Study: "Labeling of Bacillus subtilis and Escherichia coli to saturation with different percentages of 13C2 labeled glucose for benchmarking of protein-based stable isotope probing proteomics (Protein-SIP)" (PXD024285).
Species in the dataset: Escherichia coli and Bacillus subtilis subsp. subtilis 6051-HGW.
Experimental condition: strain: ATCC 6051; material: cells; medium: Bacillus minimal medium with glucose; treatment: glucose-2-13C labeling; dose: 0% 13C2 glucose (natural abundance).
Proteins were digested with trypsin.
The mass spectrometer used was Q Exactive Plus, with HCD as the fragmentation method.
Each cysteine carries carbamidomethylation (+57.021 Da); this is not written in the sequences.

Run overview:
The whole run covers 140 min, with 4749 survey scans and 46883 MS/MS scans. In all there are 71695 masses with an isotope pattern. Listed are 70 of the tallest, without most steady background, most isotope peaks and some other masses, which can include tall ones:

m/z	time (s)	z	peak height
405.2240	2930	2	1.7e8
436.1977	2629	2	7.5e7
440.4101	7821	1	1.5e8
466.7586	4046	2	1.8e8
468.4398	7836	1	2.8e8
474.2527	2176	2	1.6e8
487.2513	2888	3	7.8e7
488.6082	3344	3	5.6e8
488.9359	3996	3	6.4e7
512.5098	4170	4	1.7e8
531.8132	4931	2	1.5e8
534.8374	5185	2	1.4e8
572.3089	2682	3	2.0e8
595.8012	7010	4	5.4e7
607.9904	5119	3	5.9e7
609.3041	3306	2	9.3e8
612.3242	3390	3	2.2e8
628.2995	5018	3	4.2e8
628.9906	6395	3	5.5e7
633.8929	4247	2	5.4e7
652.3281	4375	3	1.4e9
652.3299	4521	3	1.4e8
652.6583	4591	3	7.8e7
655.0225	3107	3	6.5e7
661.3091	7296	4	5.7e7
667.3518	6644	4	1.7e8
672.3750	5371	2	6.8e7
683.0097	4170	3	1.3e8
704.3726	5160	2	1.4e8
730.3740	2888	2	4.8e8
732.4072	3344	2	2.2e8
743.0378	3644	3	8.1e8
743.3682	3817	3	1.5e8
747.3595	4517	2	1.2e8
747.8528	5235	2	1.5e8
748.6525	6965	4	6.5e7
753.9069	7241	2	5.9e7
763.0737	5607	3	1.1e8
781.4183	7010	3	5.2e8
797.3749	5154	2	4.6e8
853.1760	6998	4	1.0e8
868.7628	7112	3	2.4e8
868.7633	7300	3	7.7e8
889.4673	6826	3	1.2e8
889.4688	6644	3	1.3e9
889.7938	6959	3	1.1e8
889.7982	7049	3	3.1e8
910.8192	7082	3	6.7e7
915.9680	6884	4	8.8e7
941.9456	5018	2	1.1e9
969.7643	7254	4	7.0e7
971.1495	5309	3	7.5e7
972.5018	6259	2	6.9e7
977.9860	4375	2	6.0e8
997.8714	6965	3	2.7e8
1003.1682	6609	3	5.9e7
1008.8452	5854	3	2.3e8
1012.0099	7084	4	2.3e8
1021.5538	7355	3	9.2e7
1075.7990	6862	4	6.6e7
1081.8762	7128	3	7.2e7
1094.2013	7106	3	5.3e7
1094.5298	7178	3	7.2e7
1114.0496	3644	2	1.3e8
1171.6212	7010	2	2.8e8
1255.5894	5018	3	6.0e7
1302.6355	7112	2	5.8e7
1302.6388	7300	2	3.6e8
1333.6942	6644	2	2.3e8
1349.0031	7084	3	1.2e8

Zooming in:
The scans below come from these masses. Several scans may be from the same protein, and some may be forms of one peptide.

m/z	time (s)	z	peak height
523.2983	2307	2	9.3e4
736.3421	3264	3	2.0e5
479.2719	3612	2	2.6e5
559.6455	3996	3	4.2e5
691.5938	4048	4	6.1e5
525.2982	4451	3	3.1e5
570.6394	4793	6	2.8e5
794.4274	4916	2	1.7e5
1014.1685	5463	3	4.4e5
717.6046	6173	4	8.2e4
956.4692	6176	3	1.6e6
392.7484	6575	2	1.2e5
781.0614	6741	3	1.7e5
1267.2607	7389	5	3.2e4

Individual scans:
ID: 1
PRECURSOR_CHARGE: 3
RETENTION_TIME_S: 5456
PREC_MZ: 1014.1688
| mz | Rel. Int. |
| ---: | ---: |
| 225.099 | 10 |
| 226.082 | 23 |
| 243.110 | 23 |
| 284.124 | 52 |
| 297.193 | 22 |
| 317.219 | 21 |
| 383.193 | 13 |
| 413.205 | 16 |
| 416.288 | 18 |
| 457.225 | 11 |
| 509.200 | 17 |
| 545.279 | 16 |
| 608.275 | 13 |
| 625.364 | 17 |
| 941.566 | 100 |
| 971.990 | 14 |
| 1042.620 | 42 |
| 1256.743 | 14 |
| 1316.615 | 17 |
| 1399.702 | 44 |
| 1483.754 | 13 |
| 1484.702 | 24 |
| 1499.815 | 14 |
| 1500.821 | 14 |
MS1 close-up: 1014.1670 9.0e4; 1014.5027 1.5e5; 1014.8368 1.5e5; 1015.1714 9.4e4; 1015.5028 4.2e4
Fragment ions: none made
Proposed peptide: unknown

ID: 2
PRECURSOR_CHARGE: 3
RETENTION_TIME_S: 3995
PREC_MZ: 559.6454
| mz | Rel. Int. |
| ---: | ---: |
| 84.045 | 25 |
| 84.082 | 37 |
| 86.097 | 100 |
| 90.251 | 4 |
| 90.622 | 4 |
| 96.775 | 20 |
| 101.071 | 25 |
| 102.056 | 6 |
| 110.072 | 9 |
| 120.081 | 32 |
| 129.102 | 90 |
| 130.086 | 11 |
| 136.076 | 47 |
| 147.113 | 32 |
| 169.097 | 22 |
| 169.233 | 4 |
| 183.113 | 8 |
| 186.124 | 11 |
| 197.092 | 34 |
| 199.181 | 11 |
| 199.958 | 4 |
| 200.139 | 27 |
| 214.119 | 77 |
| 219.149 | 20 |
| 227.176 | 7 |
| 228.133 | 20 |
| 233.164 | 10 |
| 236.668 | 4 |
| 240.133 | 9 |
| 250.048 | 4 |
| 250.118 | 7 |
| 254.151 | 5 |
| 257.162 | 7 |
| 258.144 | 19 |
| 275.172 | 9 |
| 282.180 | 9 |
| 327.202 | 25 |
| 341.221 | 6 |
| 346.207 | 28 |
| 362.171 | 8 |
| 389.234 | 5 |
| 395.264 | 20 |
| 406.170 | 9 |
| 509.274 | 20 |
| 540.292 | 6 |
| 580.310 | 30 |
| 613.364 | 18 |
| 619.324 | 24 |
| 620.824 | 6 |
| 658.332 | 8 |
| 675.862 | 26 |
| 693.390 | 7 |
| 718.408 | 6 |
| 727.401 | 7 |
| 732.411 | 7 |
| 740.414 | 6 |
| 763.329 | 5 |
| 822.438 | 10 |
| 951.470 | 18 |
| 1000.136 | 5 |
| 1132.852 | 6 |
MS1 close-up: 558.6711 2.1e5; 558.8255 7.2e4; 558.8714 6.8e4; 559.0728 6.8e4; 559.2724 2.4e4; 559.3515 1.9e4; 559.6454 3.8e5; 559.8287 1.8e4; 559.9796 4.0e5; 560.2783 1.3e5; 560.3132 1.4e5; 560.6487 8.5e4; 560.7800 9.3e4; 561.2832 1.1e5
Fragment ions: Imm-L/I = 86.097, y1-H2O = 129.102, b2 = 214.119, Imm-Y = 136.076, Imm-K-NH3 = 84.082, b2-NH3 = 197.092, y1 = 147.113, y5 = 580.310, y3 = 346.207, int(AK) = 200.139, y12^2 = 675.862, Imm-Q = 101.071, Imm-E-H2O = 84.045, b3 = 327.202, y11^2 = 619.324, y4 = 509.274, int(NL) = 228.133, y2-NH3 = 258.144, y8 = 951.470, a2 = 186.124, y1-NH3 = 130.086, int(LL-CO) = 199.181, y7 = 822.438, y2 = 275.172, y6 = 693.390, y2-H2O = 257.162, y13^2 = 732.411, int(LL) = 227.176, int(NLL) = 341.221, Imm-E = 102.056, y9^2 = 540.292
Proposed peptide: VNLLSAKEEIAYAQK - secure
Source protein: RNA polymerase sigma factor SigA (sigA, P06224)

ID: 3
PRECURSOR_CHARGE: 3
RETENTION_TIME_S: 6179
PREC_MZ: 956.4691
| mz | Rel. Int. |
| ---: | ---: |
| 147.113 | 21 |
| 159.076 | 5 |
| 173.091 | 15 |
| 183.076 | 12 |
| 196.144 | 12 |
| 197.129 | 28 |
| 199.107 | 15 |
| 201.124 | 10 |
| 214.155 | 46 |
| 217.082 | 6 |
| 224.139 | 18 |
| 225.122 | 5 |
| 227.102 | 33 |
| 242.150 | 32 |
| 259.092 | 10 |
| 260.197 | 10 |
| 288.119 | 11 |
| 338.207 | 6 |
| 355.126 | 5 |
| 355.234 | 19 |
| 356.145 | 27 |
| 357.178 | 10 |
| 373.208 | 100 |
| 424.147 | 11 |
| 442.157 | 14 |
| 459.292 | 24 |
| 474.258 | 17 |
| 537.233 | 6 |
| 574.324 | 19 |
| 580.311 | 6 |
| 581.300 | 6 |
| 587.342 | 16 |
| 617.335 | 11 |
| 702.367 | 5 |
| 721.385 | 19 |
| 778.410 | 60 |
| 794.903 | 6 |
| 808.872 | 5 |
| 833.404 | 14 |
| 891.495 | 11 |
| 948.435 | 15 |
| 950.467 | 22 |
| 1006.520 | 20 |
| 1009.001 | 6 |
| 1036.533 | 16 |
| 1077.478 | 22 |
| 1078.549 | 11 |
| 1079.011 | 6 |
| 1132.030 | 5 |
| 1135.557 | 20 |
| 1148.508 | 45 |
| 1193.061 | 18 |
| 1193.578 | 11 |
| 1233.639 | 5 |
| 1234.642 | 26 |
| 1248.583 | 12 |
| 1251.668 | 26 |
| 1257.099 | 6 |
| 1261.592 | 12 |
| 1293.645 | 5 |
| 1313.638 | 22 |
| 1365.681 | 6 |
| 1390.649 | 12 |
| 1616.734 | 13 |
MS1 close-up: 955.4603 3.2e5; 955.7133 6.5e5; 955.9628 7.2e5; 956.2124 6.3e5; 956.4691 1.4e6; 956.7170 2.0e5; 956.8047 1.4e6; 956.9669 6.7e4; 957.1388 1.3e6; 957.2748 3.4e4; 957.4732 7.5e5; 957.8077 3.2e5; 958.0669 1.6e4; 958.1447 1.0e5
Fragment ions: y3 = 373.208, a2 = 214.155, y10 = 1148.508, int(EP) = 227.102, b2 = 242.150, int(PEE) = 356.145, b11-NH3 = 1234.642, b11 = 1251.668, y9 = 1077.478, y23^2 = 1313.638, prec-H2O^3 = 950.467, y1 = 147.113, y20^2 = 1135.557, b3 = 355.234, b2-H2O = 224.139, y21^2 = 1193.061, y4 = 474.258, b9-NH3 = 1036.533, y5 = 587.342, int(PT) = 199.107, y8 = 948.435, y7 = 833.404, y14 = 1616.734, y11 = 1261.592, y22-NH3^2 = 1248.583, y12 = 1390.649, b11-H2O^2 = 617.335, int(LQD) = 357.178, int(EE) = 259.092, b5-H2O = 580.311, b18-H2O^2 = 1009.001, b14-H2O^2 = 794.903, y22^2 = 1257.099, b3-NH3 = 338.207, y19^2 = 1079.011, b20-H2O^2 = 1132.030, y14^2 = 808.872, y6 = 702.367, b2-NH3 = 225.122
Proposed peptide: QLLQDLGREPTPEEIAEDMDLTPEK - secure
Source protein: RNA polymerase sigma factor SigA (sigA, P06224)
Further peaks fit a co-eluting peptide: EADGSIAALHSVNDLDVTKFADNAADTADIGFDAQLK [z=4] - y2 = 260.197, y4 = 459.292, y6 = 721.385, y7 = 778.410, y8 = 891.495, y9 = 1006.520

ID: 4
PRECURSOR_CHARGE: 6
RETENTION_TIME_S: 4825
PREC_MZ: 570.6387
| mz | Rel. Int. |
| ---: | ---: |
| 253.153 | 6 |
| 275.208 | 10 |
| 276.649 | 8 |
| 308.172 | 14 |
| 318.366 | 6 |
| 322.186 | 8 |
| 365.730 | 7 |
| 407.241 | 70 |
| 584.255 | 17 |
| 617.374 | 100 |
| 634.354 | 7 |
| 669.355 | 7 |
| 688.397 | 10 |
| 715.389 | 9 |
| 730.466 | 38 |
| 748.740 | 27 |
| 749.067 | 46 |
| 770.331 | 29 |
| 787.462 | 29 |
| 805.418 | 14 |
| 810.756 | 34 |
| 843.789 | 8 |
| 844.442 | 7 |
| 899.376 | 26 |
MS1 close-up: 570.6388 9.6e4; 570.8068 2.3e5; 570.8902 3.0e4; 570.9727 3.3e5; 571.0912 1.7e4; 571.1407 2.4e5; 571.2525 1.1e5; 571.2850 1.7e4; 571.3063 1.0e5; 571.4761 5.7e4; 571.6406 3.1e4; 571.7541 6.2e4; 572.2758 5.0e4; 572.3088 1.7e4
Fragment ions: none made
Proposed peptide: unassigned

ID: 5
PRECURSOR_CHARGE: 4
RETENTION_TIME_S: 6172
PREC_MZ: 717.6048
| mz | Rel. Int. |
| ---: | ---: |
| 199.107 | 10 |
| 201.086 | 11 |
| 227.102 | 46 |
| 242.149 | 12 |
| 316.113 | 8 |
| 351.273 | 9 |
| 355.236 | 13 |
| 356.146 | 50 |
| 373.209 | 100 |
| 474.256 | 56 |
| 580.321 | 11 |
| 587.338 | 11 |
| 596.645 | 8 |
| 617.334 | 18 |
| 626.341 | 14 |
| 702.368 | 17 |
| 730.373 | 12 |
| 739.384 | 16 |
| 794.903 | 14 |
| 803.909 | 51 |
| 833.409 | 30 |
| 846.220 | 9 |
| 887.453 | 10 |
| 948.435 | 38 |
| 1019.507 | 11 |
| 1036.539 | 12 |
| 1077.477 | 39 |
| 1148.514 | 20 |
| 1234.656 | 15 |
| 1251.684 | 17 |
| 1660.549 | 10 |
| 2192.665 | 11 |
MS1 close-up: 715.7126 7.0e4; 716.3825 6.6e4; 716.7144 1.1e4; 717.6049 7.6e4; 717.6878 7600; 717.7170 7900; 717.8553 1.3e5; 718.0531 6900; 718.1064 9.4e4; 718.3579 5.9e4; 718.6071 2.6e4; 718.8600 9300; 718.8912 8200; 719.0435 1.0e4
Same neutral mass as scan 3, at another charge and at about the same time. Recurring here: scan 3's y3, y4, y5, y6, y7, y8, y9 and y10.
Fragment ions: y3 = 373.209, y4 = 474.256, b14^2 = 803.909, int(PEE) = 356.146, int(EP) = 227.102, y9 = 1077.477, y8 = 948.435, y7 = 833.409, y10 = 1148.514, b11-H2O^2 = 617.334, y6 = 702.368, b13^2 = 739.384, b14-H2O^2 = 794.903, b11^2 = 626.341, b3 = 355.236, b9-NH3 = 1036.539, b2 = 242.149, int(AE) = 201.086, y5 = 587.338, int(PT) = 199.107, b16-NH3^2 = 887.453, int(AED) = 316.113
Proposed peptide: QLLQDLGREPTPEEIAEDMDLTPEK - secure
Source protein: RNA polymerase sigma factor SigA (sigA, P06224)

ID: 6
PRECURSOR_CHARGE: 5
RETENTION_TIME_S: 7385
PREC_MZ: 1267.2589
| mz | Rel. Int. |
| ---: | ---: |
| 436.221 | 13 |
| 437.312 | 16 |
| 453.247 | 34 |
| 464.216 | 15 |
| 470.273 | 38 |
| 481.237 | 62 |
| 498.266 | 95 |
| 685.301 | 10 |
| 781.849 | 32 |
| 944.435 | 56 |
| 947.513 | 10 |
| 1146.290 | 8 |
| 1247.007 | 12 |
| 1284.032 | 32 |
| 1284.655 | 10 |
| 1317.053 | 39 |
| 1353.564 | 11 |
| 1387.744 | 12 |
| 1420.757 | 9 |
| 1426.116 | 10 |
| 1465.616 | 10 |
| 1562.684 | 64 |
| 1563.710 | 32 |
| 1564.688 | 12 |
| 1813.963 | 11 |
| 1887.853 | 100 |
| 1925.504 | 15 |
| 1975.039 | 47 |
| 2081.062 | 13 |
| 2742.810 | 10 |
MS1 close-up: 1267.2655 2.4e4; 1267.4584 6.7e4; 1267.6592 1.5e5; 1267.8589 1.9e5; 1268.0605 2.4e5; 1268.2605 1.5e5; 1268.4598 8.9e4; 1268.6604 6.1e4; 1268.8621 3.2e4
Fragment ions: none made
Proposed peptide: none found

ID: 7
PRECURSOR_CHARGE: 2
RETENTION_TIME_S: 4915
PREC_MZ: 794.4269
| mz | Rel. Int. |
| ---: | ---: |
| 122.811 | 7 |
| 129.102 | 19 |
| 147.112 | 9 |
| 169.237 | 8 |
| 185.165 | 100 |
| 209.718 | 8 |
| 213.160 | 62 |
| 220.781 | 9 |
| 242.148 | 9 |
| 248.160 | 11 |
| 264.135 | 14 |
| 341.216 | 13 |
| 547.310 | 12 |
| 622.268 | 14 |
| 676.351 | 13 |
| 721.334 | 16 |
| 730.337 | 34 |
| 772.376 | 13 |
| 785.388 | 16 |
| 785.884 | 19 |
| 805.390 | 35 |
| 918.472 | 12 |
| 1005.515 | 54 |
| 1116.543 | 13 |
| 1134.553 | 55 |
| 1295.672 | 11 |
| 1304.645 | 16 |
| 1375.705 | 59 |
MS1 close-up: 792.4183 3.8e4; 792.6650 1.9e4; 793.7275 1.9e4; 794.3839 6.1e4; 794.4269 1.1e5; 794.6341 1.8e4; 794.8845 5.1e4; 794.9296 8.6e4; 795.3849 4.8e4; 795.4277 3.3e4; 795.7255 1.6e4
Fragment ions: a2 = 185.165, b2 = 213.160, y13 = 1375.705, y10 = 1134.553, y9 = 1005.515, y7 = 805.390, y1-H2O = 129.102, y12 = 1304.645, b4 = 341.216, y10-H2O = 1116.543, y6 = 676.351, y8 = 918.472, y5 = 547.310, y2 = 248.160, int(IAG) = 242.148, y1 = 147.112
Proposed peptide: VIAGLESIEEGEITK - secure
Source protein: Uncharacterized ABC transporter ATP-binding protein YfmR (yfmR, O06476)

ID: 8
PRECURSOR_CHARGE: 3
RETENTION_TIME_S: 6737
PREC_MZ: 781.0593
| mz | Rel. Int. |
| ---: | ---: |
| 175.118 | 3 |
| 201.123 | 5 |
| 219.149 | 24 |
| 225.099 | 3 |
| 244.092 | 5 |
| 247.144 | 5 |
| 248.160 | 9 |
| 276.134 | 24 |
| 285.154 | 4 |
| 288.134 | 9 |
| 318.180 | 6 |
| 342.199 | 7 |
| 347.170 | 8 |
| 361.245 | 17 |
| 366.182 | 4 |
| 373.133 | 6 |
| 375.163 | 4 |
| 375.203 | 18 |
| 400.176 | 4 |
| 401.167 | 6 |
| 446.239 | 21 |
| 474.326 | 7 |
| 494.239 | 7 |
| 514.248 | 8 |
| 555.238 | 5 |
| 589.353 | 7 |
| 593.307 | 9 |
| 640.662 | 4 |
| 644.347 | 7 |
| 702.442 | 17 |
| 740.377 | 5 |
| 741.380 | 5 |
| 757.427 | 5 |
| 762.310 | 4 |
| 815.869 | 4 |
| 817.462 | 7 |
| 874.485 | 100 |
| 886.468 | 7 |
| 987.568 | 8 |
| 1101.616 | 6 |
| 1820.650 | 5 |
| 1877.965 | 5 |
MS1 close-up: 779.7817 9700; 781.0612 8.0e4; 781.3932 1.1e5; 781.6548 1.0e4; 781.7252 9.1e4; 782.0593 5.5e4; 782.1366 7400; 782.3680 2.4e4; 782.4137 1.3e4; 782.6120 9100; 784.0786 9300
Fragment ions: y8 = 874.485, int(FQ) = 276.134, a2 = 219.149, b4 = 446.239, b3 = 375.203, y3 = 361.245, y6 = 702.442, y2 = 248.160, b5 = 593.307, int(FQA) = 347.170, y9 = 987.568, int(FQAF) = 494.239, y4 = 474.326, y5 = 589.353, y7 = 817.462, int(GDID) = 401.167, int(QED) = 373.133, y10 = 1101.616, int(DQ) = 244.092, b6 = 740.377, b2 = 247.144, int(NIG) = 285.154, int(AFF) = 366.182
Proposed peptide: VFQAFFQEDQNIGDIDILTK - secure
Source protein: Uncharacterized protein YwbO (ywbO, P39598)

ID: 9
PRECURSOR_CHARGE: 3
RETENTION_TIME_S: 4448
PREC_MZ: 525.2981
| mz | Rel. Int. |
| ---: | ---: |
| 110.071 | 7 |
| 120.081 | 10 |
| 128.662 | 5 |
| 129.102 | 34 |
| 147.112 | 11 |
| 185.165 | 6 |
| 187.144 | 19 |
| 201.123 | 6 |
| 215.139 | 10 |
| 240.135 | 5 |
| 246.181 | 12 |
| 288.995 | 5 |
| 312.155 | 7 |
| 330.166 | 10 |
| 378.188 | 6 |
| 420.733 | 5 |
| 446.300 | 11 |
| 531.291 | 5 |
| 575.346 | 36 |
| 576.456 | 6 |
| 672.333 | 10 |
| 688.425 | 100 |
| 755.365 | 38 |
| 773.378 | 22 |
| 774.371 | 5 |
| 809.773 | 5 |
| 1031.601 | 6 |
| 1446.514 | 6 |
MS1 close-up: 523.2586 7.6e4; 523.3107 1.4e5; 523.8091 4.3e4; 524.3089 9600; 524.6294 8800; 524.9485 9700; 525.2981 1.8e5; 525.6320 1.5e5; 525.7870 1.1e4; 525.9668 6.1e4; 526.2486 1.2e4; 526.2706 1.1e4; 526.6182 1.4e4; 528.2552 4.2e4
Fragment ions: y6 = 688.425, b7-H2O = 755.365, y5 = 575.346, y1-H2O = 129.102, b7 = 773.378, y2 = 246.181, y1 = 147.112, y4 = 446.300, b6 = 672.333, int(LES) = 330.166, b2-H2O^2 = 120.081, y4-NH3^2 = 215.139, int(LES-H2O) = 312.155, int(SL) = 201.123, y9 = 1031.601, b7-H2O^2 = 378.188, b2-NH3 = 240.135
Proposed peptide: KQQGTETILESLVK - secure
Source protein: Uncharacterized protein YwpF (ywpF, P94588)

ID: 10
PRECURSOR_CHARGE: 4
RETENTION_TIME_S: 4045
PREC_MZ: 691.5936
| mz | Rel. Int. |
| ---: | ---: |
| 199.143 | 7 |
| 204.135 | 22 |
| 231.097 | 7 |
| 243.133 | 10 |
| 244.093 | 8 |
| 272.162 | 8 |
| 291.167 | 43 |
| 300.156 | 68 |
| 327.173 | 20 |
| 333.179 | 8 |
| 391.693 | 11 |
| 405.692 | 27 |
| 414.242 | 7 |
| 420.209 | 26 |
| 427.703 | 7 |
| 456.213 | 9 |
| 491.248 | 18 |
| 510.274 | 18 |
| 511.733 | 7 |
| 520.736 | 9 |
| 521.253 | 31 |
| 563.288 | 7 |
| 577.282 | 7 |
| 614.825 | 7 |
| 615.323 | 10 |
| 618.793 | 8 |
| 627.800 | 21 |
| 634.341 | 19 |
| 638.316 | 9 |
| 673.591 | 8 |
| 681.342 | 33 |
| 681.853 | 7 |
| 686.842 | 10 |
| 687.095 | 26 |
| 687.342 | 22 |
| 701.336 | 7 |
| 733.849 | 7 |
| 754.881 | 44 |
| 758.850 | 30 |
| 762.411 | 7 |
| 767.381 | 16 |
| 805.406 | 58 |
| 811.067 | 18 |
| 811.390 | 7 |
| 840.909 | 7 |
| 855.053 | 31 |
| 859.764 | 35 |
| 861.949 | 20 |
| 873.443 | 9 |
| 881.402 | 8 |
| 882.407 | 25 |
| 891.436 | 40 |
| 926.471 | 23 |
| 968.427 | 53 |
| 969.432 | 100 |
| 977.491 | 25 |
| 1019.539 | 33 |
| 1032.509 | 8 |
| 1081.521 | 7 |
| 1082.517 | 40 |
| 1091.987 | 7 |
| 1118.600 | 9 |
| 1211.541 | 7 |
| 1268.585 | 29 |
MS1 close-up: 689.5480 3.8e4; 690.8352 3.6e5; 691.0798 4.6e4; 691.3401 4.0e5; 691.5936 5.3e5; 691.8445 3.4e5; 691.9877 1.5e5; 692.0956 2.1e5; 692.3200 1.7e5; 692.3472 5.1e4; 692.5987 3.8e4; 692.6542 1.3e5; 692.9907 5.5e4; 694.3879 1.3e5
Fragment ions: y14^2 = 805.406, y13^2 = 754.881, y3 = 291.167, y8 = 891.436, y9 = 1019.539, y5 = 521.253, b13^2 = 758.850, b7^2 = 405.692, prec-NH3^4 = 687.095, y4 = 420.209, y16^2 = 926.471, prec-NH3^4 isotope = 687.342, y2 = 204.135, b11^2 = 627.800, y15^2 = 861.949, y6 = 634.341, y9^2 = 510.274, int(ELTF) = 491.248, y11-NH3^2 = 615.323, int(EL) = 243.133, prec-H2O^4 = 686.842, y10 = 1118.600, b8^2 = 456.213, y8-H2O = 873.443, b9^2 = 520.736, y18-H2O^2 = 1032.509, int(DQ) = 244.093, b11-H2O^2 = 618.793, b10^2 = 577.282, b9-H2O^2 = 511.733, y11-H2O^2 = 614.825, b12^2 = 701.336, int(ET) = 231.097
Proposed peptide: ADKQTHETELTFDQVKEQLTESGK as its M+1 isotope - secure
Source protein: RNA polymerase sigma factor SigA (sigA, P06224)

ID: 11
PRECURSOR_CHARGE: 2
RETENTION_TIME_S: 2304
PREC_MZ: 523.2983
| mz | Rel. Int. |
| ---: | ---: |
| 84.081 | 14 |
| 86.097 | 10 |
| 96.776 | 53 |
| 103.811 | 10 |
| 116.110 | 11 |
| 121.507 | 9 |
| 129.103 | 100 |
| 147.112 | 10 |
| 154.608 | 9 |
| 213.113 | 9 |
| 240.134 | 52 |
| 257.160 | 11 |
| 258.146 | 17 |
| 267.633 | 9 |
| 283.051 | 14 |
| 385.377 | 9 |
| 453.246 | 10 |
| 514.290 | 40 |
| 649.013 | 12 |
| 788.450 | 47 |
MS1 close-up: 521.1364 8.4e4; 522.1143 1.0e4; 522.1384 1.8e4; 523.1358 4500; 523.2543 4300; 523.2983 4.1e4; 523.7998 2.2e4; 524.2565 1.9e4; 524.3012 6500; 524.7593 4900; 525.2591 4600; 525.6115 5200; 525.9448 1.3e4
Fragment ions: y1-H2O = 129.103, b2-H2O = 240.134, y7 = 788.450, prec-H2O^2 = 514.290, b2 = 258.146, Imm-K-NH3 = 84.081, y1 = 147.112, Imm-L/I = 86.097
Proposed peptide: KEEIASQIK - uncertain
Source protein: Uncharacterized protein (P5633_00265, A0AAX3RJZ0), if the peptide is right

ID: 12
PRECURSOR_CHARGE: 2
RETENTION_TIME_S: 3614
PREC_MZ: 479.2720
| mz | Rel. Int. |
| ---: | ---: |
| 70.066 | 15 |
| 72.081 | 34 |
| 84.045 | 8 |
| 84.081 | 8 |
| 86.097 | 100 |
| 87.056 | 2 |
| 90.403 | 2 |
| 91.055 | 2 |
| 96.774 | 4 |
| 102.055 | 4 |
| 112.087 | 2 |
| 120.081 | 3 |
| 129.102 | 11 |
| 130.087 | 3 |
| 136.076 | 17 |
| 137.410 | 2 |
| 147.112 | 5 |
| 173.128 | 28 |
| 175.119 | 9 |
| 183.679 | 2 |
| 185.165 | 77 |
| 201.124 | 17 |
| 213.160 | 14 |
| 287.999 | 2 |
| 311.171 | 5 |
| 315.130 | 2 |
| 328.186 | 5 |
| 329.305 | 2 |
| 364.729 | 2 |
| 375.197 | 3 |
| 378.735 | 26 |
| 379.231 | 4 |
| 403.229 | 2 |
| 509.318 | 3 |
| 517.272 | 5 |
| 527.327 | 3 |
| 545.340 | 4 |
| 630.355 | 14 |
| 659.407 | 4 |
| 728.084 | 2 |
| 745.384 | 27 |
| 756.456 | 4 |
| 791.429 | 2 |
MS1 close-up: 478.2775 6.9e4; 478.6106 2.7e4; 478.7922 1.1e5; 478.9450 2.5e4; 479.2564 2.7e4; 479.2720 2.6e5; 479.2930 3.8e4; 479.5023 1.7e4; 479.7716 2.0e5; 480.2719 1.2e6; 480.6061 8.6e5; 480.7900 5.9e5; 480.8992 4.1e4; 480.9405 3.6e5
Fragment ions: Imm-L/I = 86.097, a2 = 185.165, Imm-V = 72.081, y6 = 745.384, b2 = 213.160, y5 = 630.355, y1 = 175.119, Imm-E-H2O = 84.045, b3 = 328.186, y4 = 517.272, Imm-E = 102.055, y3 = 403.229, Imm-R-NH3 = 112.087, Imm-N = 87.056
Proposed peptide: LVDLNVER - secure
Source protein: Uncharacterized protein YwpF (ywpF, P94588)

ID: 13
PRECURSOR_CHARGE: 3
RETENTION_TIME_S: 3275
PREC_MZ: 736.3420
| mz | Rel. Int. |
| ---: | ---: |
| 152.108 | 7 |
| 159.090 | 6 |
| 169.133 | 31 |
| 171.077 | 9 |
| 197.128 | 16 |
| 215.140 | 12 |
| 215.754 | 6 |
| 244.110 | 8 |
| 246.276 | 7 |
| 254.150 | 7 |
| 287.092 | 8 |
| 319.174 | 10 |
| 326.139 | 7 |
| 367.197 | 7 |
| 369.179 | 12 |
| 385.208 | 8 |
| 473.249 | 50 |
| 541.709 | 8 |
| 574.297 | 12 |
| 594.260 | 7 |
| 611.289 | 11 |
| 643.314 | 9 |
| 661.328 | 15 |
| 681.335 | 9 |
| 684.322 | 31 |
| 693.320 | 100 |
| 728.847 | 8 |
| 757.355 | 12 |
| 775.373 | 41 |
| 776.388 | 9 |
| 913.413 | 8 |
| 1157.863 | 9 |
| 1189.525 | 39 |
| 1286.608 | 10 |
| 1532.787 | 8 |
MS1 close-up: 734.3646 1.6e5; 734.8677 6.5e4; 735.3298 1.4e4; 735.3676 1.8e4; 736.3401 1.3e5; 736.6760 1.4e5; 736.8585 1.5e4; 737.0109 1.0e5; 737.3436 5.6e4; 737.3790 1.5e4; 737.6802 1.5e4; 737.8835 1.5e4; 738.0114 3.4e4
Fragment ions: none made
Proposed peptide: unidentified

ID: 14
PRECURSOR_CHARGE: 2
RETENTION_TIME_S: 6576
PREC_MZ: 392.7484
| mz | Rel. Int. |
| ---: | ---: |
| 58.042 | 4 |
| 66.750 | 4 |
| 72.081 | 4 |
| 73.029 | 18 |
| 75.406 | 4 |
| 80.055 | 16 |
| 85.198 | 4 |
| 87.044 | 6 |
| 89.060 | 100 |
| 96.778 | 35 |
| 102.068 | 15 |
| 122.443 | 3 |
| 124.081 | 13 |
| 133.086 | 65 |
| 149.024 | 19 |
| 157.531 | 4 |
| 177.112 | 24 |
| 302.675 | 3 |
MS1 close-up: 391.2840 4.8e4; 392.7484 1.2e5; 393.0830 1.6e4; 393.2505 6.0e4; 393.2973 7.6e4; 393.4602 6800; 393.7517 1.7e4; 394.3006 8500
Fragment ions: none made
Proposed peptide: no peptide assigned

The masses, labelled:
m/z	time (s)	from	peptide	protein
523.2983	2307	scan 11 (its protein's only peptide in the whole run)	KEEIASQIK (only a guess)	Uncharacterized protein (A0AAX3RJZ0), if the peptide is right (rests on one peptide)
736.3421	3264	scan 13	unassigned	-
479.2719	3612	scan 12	LVDLNVER	ywpF
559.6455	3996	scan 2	VNLLSAKEEIAYAQK	sigA
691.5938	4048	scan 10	ADKQTHETELTFDQVKEQLTESGK as its M+1 isotope	sigA
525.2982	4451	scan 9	KQQGTETILESLVK	ywpF
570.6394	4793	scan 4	unassigned	-
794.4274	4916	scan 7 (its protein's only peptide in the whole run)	VIAGLESIEEGEITK	yfmR (rests on one peptide)
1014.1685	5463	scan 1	unassigned	-
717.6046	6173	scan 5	QLLQDLGREPTPEEIAEDMDLTPEK	sigA
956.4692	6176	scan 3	QLLQDLGREPTPEEIAEDMDLTPEK	sigA
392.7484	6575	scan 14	unassigned	-
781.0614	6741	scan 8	VFQAFFQEDQNIGDIDILTK	ywbO
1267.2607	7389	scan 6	unassigned	-

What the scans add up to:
- Scans 2, 3, 5 and 10: 3 peptides of RNA polymerase sigma factor SigA (sigA, P06224). These scans cover residues 2-25, 112-126 and 228-252 of its 371 residues.
- Scans 9 and 12: 2 peptides of Uncharacterized protein YwpF (ywpF, P94588). These scans cover residues 6-13 and 107-120 of its 136 residues.